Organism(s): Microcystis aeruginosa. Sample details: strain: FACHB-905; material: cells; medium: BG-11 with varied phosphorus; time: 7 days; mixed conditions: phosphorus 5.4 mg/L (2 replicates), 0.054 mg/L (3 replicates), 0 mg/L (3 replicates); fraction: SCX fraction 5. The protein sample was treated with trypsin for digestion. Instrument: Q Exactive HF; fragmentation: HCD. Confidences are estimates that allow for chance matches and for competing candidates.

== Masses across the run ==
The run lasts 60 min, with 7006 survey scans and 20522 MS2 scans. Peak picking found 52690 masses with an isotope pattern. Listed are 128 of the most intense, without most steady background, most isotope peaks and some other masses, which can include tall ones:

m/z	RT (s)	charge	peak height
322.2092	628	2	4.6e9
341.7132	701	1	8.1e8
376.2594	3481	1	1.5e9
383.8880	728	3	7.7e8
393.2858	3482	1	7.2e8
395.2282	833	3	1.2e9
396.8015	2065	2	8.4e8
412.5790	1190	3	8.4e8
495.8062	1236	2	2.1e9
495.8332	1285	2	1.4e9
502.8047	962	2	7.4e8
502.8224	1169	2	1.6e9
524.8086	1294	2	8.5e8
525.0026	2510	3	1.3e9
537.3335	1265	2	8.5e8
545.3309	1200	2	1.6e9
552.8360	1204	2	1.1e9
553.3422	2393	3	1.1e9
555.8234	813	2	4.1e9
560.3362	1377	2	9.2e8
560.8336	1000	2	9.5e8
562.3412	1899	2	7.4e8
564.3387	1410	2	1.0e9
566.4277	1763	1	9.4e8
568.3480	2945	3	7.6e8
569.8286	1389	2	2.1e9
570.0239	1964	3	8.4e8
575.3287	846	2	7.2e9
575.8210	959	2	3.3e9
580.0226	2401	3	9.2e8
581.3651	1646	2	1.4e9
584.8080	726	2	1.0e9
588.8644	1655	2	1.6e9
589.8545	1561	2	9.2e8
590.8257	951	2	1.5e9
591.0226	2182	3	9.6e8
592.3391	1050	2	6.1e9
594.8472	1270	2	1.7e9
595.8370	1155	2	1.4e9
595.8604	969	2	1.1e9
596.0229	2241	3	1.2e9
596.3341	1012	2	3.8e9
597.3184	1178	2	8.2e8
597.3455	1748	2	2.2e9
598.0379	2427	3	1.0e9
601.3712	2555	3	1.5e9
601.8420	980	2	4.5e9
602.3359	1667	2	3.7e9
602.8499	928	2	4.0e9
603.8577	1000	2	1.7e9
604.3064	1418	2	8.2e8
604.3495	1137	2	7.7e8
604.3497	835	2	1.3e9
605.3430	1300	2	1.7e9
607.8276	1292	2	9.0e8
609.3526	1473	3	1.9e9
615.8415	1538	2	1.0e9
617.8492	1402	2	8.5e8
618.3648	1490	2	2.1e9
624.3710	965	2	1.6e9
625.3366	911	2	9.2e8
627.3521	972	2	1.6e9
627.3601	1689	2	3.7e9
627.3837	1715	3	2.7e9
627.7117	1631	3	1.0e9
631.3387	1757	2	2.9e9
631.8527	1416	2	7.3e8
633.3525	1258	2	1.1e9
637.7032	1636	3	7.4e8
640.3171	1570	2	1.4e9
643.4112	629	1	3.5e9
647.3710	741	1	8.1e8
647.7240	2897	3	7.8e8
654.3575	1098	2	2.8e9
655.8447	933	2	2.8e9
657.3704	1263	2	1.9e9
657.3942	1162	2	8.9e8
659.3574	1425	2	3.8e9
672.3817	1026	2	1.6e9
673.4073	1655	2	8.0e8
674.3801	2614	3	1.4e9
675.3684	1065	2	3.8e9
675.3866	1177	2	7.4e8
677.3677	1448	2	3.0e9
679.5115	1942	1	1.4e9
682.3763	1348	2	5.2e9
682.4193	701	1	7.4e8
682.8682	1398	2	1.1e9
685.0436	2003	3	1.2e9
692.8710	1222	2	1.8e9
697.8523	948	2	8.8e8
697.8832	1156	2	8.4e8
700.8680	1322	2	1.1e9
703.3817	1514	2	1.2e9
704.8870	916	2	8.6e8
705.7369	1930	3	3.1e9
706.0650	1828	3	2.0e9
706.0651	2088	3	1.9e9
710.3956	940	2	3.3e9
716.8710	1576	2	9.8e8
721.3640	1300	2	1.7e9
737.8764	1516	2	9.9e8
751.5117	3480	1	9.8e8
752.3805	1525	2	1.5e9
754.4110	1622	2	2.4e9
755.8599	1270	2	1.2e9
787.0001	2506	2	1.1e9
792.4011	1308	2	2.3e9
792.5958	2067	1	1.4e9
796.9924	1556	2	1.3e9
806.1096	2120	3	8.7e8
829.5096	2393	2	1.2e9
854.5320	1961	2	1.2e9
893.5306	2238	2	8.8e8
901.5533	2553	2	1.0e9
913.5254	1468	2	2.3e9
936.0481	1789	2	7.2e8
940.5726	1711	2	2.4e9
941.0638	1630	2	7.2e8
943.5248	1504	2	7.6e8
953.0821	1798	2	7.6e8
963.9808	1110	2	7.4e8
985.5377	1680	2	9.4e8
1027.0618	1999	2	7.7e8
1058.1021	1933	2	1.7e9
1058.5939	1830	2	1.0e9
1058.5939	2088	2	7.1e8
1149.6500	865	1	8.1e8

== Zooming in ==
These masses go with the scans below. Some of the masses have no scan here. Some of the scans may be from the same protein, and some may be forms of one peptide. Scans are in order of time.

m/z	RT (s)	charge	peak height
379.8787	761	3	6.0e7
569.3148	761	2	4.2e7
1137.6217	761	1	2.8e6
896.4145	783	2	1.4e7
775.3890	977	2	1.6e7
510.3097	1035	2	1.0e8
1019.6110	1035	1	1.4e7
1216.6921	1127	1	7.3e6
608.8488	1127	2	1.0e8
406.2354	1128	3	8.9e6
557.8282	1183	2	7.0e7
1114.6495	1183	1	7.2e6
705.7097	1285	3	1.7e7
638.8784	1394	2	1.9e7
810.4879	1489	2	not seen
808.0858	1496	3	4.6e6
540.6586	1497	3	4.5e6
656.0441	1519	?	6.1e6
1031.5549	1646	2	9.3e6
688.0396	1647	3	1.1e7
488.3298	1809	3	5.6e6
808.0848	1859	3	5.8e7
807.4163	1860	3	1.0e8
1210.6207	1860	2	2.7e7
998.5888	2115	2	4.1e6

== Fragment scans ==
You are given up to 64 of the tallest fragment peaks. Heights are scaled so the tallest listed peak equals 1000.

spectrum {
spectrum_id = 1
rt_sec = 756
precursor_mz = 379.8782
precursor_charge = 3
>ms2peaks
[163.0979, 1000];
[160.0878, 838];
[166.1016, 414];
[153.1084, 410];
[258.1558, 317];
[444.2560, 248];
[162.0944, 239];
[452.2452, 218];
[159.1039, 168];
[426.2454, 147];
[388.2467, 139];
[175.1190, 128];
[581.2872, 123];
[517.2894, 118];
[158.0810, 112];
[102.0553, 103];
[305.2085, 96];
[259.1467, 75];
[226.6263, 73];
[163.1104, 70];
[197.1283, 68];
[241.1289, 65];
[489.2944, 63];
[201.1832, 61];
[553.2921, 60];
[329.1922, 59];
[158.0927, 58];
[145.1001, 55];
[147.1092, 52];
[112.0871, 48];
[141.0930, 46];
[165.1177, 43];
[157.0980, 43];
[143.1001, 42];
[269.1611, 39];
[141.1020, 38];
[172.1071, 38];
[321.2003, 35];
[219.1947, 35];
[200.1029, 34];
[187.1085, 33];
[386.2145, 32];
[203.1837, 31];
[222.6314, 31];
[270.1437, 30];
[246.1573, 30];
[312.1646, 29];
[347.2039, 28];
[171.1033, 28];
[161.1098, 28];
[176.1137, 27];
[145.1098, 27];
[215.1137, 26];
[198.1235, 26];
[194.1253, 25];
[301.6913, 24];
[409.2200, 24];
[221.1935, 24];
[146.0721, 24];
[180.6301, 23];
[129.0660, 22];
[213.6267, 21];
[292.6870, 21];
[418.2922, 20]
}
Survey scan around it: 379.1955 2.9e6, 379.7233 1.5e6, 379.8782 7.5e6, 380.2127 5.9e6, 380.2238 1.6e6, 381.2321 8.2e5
Peak identities: 175.1190 y1+; 347.2039 y3+; 444.2560 y4+; 222.6314 y4++; 452.2452 b1+; 581.2872 b2+; 158.0927 y1-NH3+; 258.1558 y2-H2O+; 329.1922 y3-H2O+; 426.2454 y4-H2O+; 213.6267 y4-H2O++; 517.2894 b2-CH4SO+; 553.2921 a2+; 270.1437 int. PAT; 102.0553 imm. E; 112.0871 imm. R-NH3
Call: [iTRAQ8plex]-M[Oxidation]EIPATR
Certainty: very high, 99%

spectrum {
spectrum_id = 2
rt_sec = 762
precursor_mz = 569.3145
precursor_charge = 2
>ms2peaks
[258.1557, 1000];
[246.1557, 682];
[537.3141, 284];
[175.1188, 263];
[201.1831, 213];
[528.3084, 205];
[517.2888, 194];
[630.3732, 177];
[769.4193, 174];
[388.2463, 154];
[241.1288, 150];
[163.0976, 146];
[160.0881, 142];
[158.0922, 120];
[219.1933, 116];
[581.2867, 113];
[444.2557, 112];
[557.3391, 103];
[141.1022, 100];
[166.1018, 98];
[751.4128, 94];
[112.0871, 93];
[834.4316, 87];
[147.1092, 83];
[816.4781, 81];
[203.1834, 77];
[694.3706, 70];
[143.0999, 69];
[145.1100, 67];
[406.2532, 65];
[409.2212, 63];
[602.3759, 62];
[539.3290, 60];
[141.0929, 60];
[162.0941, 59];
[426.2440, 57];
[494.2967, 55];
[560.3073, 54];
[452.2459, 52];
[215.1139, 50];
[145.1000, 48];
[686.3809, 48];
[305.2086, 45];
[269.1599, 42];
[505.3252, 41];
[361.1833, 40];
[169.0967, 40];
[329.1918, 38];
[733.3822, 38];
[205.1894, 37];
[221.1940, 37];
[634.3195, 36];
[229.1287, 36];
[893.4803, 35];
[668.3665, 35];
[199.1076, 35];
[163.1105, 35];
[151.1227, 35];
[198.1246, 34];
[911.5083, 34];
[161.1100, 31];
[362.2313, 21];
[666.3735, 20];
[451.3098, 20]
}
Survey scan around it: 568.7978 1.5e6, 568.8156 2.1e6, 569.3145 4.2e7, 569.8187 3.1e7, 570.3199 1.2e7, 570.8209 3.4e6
The same neutral mass as scan 1, in a different charge state and at about the same time. Recurring here: scan 1's b1+, b2+, y1+ and y4+.
Peak identities: 175.1188 y1+; 444.2557 y4+; 557.3391 y5+; 686.3809 y6+; 452.2459 b1+; 581.2867 b2+; 694.3706 b3+; 158.0922 y1-NH3+; 258.1557 y2-H2O+; 329.1918 y3-H2O+; 426.2440 y4-H2O+; 539.3290 y5-H2O+; 668.3665 y6-H2O+; 517.2888 b2-CH4SO+; 630.3732 b3-CH4SO+; 666.3735 a3+; 537.3141 parent-CH4SO++; 560.3073 parent-H2O++; 112.0871 imm. R-NH3
Call: [iTRAQ8plex]-M[Oxidation]EIPATR
Certainty: high, 95%

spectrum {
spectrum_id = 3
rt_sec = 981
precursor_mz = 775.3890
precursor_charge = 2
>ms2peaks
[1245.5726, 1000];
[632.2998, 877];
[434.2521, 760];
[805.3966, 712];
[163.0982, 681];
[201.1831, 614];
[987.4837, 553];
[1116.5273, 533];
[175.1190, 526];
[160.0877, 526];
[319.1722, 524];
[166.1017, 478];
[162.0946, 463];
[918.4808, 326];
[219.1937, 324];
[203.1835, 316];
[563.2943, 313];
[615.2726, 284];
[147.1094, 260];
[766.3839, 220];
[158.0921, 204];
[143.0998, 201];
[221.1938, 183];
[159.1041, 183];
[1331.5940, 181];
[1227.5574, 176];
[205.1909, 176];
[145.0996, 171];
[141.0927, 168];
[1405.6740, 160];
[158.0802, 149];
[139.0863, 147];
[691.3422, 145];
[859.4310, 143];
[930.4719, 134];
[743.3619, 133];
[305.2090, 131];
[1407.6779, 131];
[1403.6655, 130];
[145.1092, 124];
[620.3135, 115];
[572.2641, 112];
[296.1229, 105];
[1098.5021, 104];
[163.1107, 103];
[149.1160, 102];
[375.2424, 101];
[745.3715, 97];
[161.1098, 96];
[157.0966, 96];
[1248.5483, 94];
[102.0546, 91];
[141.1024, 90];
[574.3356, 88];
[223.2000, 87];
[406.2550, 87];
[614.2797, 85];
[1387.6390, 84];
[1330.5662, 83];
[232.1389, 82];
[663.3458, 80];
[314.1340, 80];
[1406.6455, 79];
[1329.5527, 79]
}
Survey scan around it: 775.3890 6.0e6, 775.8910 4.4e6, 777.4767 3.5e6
Peak identities: 175.1190 y1+; 232.1389 y2+; 319.1722 y3+; 632.2998 y6+; 745.3715 y7+; 859.4310 y8+; 930.4719 y9+; 987.4837 y10+; 1116.5273 y11+; 434.2521 b1+; 563.2943 b2+; 620.3135 b3+; 805.3966 b5+; 918.4808 b6+; 158.0921 y1-NH3+; 614.2797 y6-H2O+; 615.2726 y6-NH3+; 1098.5021 y11-H2O+; 406.2550 a1+; 766.3839 parent-H2O++; 296.1229 int. PSQ[Deamidated]-H2O; 314.1340 int. PSQ[Deamidated]; 102.0546 imm. E
Call: [iTRAQ8plex]-EEGANIPSQ[Deamidated]SGR
Certainty: high, 95%

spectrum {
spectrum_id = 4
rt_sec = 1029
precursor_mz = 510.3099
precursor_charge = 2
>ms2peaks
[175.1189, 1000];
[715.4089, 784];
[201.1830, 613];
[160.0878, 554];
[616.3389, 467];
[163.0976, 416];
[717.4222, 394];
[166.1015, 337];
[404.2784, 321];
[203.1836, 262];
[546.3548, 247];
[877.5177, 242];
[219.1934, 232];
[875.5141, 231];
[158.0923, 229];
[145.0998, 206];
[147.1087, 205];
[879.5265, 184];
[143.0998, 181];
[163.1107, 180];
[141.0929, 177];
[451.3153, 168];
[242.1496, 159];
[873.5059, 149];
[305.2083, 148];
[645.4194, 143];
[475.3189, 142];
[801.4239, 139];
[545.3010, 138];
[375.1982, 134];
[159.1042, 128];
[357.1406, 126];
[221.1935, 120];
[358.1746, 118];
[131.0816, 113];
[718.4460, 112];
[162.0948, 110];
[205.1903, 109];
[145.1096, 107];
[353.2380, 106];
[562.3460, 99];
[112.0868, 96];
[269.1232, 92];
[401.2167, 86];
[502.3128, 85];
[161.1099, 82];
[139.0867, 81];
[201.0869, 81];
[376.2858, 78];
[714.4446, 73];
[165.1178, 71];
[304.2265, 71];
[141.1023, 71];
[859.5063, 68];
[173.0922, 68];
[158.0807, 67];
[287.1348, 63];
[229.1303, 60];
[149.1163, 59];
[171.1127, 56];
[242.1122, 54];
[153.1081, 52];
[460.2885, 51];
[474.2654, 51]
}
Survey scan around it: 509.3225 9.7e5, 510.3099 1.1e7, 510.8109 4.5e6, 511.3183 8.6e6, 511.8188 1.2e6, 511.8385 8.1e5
Peak identities: 175.1189 y1+; 375.1982 y3+; 474.2654 y4+; 545.3010 y5+; 616.3389 y6+; 404.2784 b1+; 475.3189 b2+; 546.3548 b3+; 645.4194 b4+; 158.0923 y1-NH3+; 287.1348 y2-NH3+; 358.1746 y3-NH3+; 376.2858 a1+; 242.1496 int. AAV; 112.0868 imm. R-NH3
Call: [iTRAQ8plex]-VAAVAER
Certainty: very high, 99%

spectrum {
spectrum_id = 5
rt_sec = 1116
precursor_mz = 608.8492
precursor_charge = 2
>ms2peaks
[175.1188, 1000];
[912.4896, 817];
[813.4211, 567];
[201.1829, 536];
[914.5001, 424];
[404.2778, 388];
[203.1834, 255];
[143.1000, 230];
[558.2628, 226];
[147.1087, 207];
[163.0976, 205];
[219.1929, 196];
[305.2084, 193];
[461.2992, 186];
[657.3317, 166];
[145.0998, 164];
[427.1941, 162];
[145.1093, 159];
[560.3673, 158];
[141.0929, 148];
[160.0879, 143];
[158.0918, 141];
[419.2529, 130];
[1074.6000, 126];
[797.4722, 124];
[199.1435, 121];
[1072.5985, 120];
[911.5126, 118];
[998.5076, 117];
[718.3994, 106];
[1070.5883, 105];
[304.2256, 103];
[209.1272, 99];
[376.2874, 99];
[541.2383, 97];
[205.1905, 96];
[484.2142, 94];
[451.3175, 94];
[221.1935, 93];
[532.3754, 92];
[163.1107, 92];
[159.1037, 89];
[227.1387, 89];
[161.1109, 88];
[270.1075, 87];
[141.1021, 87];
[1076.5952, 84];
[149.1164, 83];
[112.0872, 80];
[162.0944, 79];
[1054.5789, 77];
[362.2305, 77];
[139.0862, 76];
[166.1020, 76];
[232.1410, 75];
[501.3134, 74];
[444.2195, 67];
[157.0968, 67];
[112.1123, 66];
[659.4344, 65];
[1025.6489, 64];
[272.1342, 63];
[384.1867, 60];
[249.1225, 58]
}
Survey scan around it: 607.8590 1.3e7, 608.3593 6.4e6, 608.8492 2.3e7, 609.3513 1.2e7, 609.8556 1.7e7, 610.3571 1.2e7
Peak identities: 175.1188 y1+; 444.2195 y4+; 558.2628 y6+; 657.3317 y7+; 813.4211 y9+; 404.2778 b1+; 461.2992 b2+; 560.3673 b3+; 659.4344 b4+; 158.0918 y1-NH3+; 272.1342 y2-H2O+; 427.1941 y4-NH3+; 484.2142 y5-NH3+; 541.2383 y6-NH3+; 376.2874 a1+; 532.3754 a3+; 270.1075 int. PGD; 112.0872 imm. R-NH3
Call: [iTRAQ8plex]-VGVVGGPGDR
Certainty: very high, 99%

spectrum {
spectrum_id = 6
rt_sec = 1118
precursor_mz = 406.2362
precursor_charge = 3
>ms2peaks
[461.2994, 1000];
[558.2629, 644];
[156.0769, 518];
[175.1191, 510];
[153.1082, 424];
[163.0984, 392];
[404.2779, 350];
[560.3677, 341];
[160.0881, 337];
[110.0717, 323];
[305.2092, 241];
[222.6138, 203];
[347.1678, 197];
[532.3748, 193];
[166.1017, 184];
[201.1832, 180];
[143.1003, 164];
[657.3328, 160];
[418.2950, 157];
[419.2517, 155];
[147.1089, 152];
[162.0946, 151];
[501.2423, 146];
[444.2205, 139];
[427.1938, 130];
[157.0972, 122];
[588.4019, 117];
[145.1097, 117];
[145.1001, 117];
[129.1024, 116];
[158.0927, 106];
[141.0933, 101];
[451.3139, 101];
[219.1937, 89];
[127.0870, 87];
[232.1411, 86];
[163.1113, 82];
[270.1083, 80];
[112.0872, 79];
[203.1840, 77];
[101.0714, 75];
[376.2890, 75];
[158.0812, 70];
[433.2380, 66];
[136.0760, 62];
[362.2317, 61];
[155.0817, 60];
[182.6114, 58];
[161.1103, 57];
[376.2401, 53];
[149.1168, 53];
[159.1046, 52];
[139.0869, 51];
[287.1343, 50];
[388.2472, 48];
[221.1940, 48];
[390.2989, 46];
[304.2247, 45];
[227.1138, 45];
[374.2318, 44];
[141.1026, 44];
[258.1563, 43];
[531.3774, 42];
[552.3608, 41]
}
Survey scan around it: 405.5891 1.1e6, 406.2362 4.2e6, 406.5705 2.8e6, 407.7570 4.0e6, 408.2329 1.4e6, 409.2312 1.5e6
Same neutral mass as scan 5, in a different charge state and at about the same time. The peaks in common include that scan's b1+, b2+, b3+, y1+, y4+, y6+ and y7+.
Peak identities: 175.1191 y1+; 347.1678 y3+; 444.2205 y4+; 222.6138 y4++; 501.2423 y5+; 558.2629 y6+; 657.3328 y7+; 404.2779 b1+; 461.2994 b2+; 560.3677 b3+; 158.0927 y1-NH3+; 427.1938 y4-NH3+; 376.2890 a1+; 532.3748 a3+; 127.0870 int. GP-CO; 129.1024 int. GV-CO; 155.0817 int. GP; 157.0972 int. GV; 270.1083 int. PGD; 112.0872 imm. R-NH3
Call: [iTRAQ8plex]-VGVVGGPGDR
Certainty: very high, 99%

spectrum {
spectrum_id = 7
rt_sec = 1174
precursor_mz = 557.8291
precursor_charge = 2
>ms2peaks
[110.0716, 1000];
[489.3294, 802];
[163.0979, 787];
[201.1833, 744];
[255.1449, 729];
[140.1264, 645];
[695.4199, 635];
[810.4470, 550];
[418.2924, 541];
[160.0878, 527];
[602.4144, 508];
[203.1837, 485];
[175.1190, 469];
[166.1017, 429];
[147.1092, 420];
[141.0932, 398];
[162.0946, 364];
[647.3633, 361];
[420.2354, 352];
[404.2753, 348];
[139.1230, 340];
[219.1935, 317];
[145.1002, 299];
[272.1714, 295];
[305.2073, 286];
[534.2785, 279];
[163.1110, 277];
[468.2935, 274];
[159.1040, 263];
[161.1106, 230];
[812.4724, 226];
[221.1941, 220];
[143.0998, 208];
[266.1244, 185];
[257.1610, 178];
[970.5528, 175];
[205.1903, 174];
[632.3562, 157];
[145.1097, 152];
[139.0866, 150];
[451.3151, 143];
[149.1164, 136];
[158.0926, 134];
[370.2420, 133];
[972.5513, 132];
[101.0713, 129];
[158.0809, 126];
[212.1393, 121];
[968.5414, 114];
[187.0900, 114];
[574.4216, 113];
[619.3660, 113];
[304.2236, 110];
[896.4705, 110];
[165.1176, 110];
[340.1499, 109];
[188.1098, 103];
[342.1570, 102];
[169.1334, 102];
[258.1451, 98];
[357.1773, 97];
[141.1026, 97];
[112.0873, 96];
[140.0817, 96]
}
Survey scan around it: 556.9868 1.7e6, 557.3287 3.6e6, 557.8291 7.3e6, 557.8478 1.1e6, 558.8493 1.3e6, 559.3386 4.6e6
Peak identities: 175.1190 y1+; 272.1714 y2+; 468.2935 y4+; 695.4199 y7+; 420.2354 b1+; 534.2785 b3+; 647.3633 b4+; 158.0926 y1-NH3+; 255.1449 y2-NH3+; 112.0873 imm. R-NH3
Call: [iTRAQ8plex]-DGGIPVPR
Certainty: very high, 99%

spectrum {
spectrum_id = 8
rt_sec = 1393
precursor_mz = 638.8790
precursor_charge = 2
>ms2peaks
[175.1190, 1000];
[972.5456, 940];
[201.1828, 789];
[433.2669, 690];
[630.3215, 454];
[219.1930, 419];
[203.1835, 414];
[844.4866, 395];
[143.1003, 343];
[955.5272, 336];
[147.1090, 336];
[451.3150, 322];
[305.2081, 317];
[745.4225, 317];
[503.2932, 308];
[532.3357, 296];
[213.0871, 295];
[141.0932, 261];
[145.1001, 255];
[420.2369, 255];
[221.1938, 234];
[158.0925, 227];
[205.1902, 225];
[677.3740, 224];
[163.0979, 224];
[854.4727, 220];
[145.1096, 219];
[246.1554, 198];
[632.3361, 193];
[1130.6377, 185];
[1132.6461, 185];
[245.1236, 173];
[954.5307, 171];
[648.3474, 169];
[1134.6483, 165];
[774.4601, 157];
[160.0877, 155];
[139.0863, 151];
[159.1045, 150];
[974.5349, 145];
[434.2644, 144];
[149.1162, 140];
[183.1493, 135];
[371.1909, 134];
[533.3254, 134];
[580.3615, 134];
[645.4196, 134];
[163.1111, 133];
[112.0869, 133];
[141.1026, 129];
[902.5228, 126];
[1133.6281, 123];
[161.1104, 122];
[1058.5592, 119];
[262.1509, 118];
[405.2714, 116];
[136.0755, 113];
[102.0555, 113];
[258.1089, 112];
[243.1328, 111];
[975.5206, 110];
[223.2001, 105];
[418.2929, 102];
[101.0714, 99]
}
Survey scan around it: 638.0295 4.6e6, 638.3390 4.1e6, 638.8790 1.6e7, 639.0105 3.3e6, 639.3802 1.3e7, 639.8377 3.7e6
Peak identities: 175.1190 y1+; 262.1509 y2+; 503.2932 y4+; 632.3361 y5+; 745.4225 y6+; 844.4866 y7+; 433.2669 b1+; 532.3357 b2+; 645.4196 b3+; 774.4601 b4+; 902.5228 b5+; 158.0925 y1-NH3+; 245.1236 y2-NH3+; 405.2714 a1+; 371.1909 int. LEQ; 101.0714 imm. Q; 102.0555 imm. E; 112.0869 imm. R-NH3
Call: [iTRAQ8plex]-QVLEQISR
Certainty: very high, 99%

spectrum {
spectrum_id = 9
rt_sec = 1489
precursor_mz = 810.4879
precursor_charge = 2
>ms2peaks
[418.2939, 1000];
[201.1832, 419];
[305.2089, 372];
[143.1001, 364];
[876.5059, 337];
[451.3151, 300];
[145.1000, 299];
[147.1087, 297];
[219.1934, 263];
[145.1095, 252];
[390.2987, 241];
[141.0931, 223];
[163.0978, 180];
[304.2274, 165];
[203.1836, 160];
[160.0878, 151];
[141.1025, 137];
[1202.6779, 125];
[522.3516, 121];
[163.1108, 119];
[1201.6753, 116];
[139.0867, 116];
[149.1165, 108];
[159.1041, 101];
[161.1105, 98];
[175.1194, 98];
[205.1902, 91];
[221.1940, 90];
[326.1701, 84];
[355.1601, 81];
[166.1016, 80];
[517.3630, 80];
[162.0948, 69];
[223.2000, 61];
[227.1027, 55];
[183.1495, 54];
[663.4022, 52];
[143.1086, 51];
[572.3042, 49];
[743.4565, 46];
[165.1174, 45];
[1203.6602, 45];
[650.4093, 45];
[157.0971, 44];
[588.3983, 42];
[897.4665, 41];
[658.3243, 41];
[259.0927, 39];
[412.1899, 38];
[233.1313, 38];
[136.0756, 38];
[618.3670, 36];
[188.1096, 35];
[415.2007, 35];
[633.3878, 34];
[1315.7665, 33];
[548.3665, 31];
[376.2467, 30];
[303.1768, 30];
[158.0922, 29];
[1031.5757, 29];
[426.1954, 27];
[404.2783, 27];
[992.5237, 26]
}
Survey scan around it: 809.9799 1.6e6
Peak identities: 451.3151 y1+; 522.3516 y2+; 650.4093 y3+; 876.5059 y5+; 1201.6753 y8+; 418.2939 b1+; 743.4565 b4+; 633.3878 y3-NH3+; 390.2987 a1+; 326.1701 int. PID; 355.1601 int. PEQ; 426.1954 int. PEQA; 305.2089 whole tag; 1202.6779 y8+ isotope
Call: [iTRAQ8plex]-IPIDPEQAK[iTRAQ8plex] at M+1
Certainty: very high, 98%

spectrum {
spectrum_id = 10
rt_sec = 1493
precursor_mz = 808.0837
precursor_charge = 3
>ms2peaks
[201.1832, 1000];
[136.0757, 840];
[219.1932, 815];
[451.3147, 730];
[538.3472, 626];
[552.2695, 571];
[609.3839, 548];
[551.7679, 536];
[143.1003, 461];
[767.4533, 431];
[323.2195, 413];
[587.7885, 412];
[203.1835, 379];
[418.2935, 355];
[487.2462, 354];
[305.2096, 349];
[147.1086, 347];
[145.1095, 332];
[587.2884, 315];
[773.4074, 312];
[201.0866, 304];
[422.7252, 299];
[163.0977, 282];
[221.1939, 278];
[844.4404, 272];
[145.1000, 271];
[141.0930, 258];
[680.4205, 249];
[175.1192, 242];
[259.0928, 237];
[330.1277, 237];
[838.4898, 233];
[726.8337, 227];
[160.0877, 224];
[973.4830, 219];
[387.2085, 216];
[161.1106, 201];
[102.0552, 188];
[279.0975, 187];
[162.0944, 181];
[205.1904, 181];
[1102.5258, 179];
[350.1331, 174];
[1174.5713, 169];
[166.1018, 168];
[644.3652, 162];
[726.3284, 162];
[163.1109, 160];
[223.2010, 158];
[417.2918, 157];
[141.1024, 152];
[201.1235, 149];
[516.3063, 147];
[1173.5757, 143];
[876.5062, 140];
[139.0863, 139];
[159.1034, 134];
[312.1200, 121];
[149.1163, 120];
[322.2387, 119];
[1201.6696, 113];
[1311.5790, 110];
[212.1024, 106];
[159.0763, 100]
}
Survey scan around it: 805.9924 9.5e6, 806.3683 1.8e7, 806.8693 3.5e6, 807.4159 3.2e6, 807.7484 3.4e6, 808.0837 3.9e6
Peak identities: 451.3147 y1+; 538.3472 y2+; 609.3839 y3+; 680.4205 y4+; 767.4533 y5+; 838.4898 y6+; 516.3063 b2-H2O+; 644.3652 b3-H2O+; 773.4074 b4-H2O+; 844.4404 b5-H2O+; 973.4830 b6-H2O+; 1102.5258 b7-H2O+; 312.1200 int. EAE-H2O; 330.1277 int. EAE; 350.1331 int. AYD; 102.0552 imm. E; 136.0757 imm. Y; 305.2096 whole tag
Call: [iTRAQ8plex]-TQQEAEEAYDLASAASK[iTRAQ8plex] at M+2
Certainty: high, 90%

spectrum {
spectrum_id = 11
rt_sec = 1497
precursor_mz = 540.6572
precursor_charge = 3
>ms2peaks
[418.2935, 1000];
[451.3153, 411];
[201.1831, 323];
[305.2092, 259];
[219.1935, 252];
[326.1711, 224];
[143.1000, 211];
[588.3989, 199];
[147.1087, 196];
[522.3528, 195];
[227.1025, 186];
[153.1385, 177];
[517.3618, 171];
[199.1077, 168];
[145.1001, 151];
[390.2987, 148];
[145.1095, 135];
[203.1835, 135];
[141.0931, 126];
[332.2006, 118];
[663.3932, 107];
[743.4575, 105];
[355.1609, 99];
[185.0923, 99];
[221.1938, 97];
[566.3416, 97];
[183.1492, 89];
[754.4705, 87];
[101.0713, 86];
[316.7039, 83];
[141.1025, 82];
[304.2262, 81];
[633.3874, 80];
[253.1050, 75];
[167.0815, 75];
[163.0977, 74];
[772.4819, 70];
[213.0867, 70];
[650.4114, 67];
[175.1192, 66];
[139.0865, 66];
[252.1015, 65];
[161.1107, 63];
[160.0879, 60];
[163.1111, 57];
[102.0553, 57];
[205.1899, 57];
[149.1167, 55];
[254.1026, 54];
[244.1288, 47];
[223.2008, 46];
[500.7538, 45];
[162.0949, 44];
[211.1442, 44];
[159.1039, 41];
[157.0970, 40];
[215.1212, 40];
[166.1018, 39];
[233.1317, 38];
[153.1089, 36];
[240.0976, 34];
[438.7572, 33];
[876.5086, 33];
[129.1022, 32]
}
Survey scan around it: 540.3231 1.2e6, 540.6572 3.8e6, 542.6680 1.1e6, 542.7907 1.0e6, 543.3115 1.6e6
Peak identities: 451.3153 y1+; 522.3528 y2+; 650.4114 y3+; 876.5086 y5+; 438.7572 y5++; 418.2935 b1+; 743.4575 b4+; 633.3874 y3-NH3+; 390.2987 a1+; 326.1711 int. PID; 355.1609 int. PEQ; 101.0713 imm. Q; 102.0553 imm. E; 305.2092 whole tag
Call: [iTRAQ8plex]-IPIDPEQAK[iTRAQ8plex] at M+1
Certainty: very high, 99%

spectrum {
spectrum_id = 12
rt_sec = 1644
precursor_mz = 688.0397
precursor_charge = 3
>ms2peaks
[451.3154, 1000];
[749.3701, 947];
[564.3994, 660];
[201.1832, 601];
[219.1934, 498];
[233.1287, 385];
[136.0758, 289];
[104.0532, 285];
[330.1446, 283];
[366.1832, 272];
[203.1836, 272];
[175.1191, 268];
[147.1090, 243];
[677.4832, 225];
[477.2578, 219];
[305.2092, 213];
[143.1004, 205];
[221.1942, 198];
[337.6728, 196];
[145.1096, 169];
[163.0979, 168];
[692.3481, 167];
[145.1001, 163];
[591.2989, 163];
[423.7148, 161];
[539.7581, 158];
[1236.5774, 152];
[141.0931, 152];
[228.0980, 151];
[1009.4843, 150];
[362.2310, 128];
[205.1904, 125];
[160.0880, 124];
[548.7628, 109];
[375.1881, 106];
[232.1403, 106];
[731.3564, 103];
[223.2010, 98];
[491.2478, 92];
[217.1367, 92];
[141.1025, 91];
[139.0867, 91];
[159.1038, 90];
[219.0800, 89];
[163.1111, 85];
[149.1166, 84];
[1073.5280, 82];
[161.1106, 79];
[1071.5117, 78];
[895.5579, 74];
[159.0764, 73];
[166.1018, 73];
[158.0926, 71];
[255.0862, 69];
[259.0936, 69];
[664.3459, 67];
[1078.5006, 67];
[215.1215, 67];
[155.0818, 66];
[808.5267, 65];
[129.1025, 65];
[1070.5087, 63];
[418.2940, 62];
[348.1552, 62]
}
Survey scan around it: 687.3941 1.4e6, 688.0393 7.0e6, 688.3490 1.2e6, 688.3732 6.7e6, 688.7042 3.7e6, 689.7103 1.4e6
Peak identities: 451.3154 y1+; 564.3994 y2+; 677.4832 y3+; 808.5267 y4+; 895.5579 y5+; 362.2310 b1+; 477.2578 b2+; 591.2989 b3+; 692.3481 b4+; 749.3701 b5+; 1009.4843 b7+; 731.3564 b5-H2O+; 1078.5006 b8-H2O+; 1236.5774 b10-H2O+; 330.1446 int. PYS-H2O; 348.1552 int. PYS; 104.0532 imm. M; 136.0758 imm. Y; 305.2092 whole tag
Call: [iTRAQ8plex]-GDNTGPYSASMILK[iTRAQ8plex]
Certainty: very high, 99%

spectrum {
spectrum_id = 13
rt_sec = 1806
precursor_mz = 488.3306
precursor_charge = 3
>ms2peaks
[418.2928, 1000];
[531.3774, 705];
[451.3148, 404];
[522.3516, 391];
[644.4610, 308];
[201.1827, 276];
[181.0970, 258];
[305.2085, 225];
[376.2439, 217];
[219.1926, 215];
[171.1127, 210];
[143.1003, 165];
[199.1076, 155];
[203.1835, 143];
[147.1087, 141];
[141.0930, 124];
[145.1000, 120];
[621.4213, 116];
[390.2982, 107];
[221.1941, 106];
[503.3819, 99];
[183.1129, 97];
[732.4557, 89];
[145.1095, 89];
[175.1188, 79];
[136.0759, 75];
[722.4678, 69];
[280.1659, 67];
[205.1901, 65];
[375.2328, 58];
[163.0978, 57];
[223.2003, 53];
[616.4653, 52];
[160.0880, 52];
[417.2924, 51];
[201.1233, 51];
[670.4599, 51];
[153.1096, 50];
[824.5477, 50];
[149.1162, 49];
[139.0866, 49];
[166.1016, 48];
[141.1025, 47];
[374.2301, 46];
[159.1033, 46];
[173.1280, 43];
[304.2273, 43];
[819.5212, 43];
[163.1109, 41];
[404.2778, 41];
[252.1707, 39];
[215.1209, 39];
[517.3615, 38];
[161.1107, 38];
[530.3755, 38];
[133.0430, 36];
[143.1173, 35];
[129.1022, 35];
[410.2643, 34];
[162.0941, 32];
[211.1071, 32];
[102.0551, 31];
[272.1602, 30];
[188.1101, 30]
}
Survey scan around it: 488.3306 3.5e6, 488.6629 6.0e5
Peak identities: 451.3148 y1+; 522.3516 y2+; 621.4213 y3+; 722.4678 y4+; 819.5212 y5+; 410.2643 y5++; 418.2928 b1+; 531.3774 b2+; 644.4610 b3+; 824.5477 b5-H2O+; 390.2982 a1+; 503.3819 a2+; 616.4653 a3+; 143.1173 int. VA-CO; 171.1127 int. VA; 173.1280 int. TV-CO; 181.0970 int. PT-H2O; 183.1129 int. TV-H2O; 199.1076 int. PT; 201.1233 int. TV; 272.1602 int. TVA; 305.2085 whole tag
Call: [iTRAQ8plex]-LLLPTVAK[iTRAQ8plex]
Certainty: very high, 99%

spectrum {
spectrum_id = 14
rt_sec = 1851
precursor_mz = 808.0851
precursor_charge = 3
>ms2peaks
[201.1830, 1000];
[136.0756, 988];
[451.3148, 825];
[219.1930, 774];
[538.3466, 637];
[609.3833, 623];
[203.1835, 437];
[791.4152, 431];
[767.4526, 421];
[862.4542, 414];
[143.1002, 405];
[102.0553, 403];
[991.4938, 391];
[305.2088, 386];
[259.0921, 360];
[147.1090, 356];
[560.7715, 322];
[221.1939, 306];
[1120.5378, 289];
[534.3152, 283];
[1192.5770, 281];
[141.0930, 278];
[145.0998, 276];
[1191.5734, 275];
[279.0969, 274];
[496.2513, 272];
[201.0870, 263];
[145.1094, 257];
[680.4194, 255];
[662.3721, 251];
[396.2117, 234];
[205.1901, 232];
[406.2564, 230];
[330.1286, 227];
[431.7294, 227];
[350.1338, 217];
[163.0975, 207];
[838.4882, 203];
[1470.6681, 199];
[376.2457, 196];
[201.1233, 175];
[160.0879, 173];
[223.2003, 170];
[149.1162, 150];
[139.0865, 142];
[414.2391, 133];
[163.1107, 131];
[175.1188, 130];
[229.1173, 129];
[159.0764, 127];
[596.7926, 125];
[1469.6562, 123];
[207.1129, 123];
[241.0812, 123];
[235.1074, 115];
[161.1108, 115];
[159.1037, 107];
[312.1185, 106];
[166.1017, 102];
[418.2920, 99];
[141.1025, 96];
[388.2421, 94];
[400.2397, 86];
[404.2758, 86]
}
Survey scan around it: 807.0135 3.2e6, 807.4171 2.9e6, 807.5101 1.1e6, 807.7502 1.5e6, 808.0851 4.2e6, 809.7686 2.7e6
Peak identities: 451.3148 y1+; 538.3466 y2+; 609.3833 y3+; 680.4194 y4+; 767.4526 y5+; 838.4882 y6+; 406.2564 b1+; 534.3152 b2+; 662.3721 b3+; 791.4152 b4+; 862.4542 b5+; 991.4938 b6+; 1120.5378 b7+; 1191.5734 b8+; 1469.6562 b10+; 312.1185 int. EAE-H2O; 330.1286 int. EAE; 350.1338 int. AYD; 102.0553 imm. E; 136.0756 imm. Y; 305.2088 whole tag; 1192.5770 b8+ isotope; 1470.6681 b10+ isotope
Call: [iTRAQ8plex]-TQQEAEEAYDLASAASK[iTRAQ8plex] at M+2
Certainty: very high, 99%

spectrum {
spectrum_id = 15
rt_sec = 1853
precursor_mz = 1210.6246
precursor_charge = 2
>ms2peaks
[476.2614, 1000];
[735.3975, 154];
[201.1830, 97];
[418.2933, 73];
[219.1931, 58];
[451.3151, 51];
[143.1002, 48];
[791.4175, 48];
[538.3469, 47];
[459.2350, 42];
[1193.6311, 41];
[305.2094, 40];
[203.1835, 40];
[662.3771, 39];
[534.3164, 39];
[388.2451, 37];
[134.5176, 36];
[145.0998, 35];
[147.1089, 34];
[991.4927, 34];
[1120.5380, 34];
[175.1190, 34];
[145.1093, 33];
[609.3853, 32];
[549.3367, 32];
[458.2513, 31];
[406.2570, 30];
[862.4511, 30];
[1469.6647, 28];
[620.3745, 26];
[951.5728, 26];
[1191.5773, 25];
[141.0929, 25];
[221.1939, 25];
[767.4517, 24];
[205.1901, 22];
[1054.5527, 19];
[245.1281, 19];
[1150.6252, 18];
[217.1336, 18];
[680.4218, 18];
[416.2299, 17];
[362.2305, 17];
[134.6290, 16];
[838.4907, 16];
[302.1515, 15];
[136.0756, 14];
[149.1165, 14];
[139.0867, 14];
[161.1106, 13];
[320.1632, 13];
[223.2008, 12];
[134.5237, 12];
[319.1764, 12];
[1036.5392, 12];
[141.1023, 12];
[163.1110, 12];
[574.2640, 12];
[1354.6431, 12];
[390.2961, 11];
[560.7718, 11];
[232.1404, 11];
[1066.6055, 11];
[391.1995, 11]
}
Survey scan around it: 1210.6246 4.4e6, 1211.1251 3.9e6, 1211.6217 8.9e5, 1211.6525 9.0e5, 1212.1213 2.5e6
Peak identities: 451.3151 y1+; 538.3469 y2+; 609.3853 y3+; 680.4218 y4+; 767.4517 y5+; 838.4907 y6+; 951.5728 y7+; 1066.6055 y8+; 406.2570 b1+; 534.3164 b2+; 662.3771 b3+; 791.4175 b4+; 862.4511 b5+; 991.4927 b6+; 1120.5380 b7+; 1191.5773 b8+; 1354.6431 b9+; 1469.6647 b10+; 136.0756 imm. Y; 305.2094 whole tag
Call: [iTRAQ8plex]-TQQEAEEAYDLASAASK[iTRAQ8plex]
Certainty: very high, 99%

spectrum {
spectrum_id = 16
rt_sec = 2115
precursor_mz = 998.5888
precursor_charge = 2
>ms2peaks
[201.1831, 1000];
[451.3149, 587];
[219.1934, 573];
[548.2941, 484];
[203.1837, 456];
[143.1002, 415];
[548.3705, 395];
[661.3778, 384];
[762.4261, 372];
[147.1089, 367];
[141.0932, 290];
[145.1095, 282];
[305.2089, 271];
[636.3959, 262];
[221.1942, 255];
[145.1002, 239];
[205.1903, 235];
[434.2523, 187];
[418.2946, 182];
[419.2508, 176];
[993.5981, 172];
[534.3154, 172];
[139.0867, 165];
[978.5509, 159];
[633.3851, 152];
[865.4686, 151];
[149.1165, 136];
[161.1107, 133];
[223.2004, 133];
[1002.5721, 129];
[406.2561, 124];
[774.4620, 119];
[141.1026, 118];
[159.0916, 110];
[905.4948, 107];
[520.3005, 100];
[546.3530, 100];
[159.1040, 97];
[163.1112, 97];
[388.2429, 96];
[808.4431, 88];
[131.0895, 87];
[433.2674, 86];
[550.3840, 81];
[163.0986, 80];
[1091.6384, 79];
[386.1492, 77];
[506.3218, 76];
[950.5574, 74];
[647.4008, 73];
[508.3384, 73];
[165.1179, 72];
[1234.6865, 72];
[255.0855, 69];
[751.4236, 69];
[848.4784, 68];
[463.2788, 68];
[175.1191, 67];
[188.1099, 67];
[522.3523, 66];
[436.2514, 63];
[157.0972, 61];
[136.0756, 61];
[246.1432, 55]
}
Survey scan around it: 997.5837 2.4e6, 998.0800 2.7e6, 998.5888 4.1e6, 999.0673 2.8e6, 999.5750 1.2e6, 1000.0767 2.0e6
Peak identities: 451.3149 y1+; 522.3523 y2+; 993.5981 y7+; 434.2523 b1+; 548.2941 b2+; 661.3778 b3+; 774.4620 b4+; 1002.5721 b6+; 406.2561 a1+; 520.3005 a2+; 633.3851 a3+; 305.2089 whole tag
Call: [iTRAQ8plex]-ENIIIDPGIGFAK[iTRAQ8plex] at M+1
Certainty: very high, 98%

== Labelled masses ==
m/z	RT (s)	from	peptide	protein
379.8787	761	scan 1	[iTRAQ8plex]-M[Oxidation]EIPATR	DNA binding protein HU (B0JR66)
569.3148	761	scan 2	[iTRAQ8plex]-M[Oxidation]EIPATR	DNA binding protein HU (B0JR66)
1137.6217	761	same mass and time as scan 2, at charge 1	[iTRAQ8plex]-M[Oxidation]EIPATR	DNA binding protein HU (B0JR66)
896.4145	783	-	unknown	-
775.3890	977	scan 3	[iTRAQ8plex]-EEGANIPSQ[Deamidated]SGR	Histidinol-phosphatase (B0JKD6)
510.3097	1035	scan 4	[iTRAQ8plex]-VAAVAER	cphA
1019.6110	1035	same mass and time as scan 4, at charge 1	[iTRAQ8plex]-VAAVAER	cphA
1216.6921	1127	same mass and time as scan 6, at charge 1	[iTRAQ8plex]-VGVVGGPGDR	cphA
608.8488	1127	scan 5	[iTRAQ8plex]-VGVVGGPGDR	cphA
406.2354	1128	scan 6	[iTRAQ8plex]-VGVVGGPGDR	cphA
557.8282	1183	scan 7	[iTRAQ8plex]-DGGIPVPR	cphA
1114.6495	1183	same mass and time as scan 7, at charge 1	[iTRAQ8plex]-DGGIPVPR	cphA
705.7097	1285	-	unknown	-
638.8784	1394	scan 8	[iTRAQ8plex]-QVLEQISR	Histidinol-phosphatase (B0JKD6)
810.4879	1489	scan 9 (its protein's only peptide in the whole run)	[iTRAQ8plex]-IPIDPEQAK[iTRAQ8plex] at M+1	Uncharacterized protein (B0JW79) (rests on one peptide)
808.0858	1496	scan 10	[iTRAQ8plex]-TQQEAEEAYDLASAASK[iTRAQ8plex] at M+2	cphA
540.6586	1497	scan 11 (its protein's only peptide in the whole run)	[iTRAQ8plex]-IPIDPEQAK[iTRAQ8plex] at M+1	Uncharacterized protein (B0JW79) (rests on one peptide)
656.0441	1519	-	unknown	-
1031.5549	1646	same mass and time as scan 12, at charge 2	[iTRAQ8plex]-GDNTGPYSASMILK[iTRAQ8plex]	cphA
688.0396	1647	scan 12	[iTRAQ8plex]-GDNTGPYSASMILK[iTRAQ8plex]	cphA
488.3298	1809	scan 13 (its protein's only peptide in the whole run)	[iTRAQ8plex]-LLLPTVAK[iTRAQ8plex]	folP (rests on one peptide)
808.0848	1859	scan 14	[iTRAQ8plex]-TQQEAEEAYDLASAASK[iTRAQ8plex] at M+2	cphA
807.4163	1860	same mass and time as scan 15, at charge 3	[iTRAQ8plex]-TQQEAEEAYDLASAASK[iTRAQ8plex]	cphA
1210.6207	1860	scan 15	[iTRAQ8plex]-TQQEAEEAYDLASAASK[iTRAQ8plex]	cphA
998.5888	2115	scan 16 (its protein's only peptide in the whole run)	[iTRAQ8plex]-ENIIIDPGIGFAK[iTRAQ8plex] at M+1	folP (rests on one peptide)

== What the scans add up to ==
- Scans 3 and 8: 2 peptides of Histidinol-phosphatase (MAE_61680, B0JKD6). These scans cover residues 70-81 and 259-266 of its 268 residues.
- Scans 4, 5, 6, 7, 10, 12, 14 and 15: 5 peptides of Cyanophycin synthetase (cphA, B0JJC6). These scans cover residues 229-236, 277-293, 317-323, 535-548 and 768-777 of its 877 residues.
- Scans 13 and 16: 2 peptides of Dihydropteroate synthase (folP, B0JPI9). These scans cover residues 128-135 and 184-196 of its 280 residues.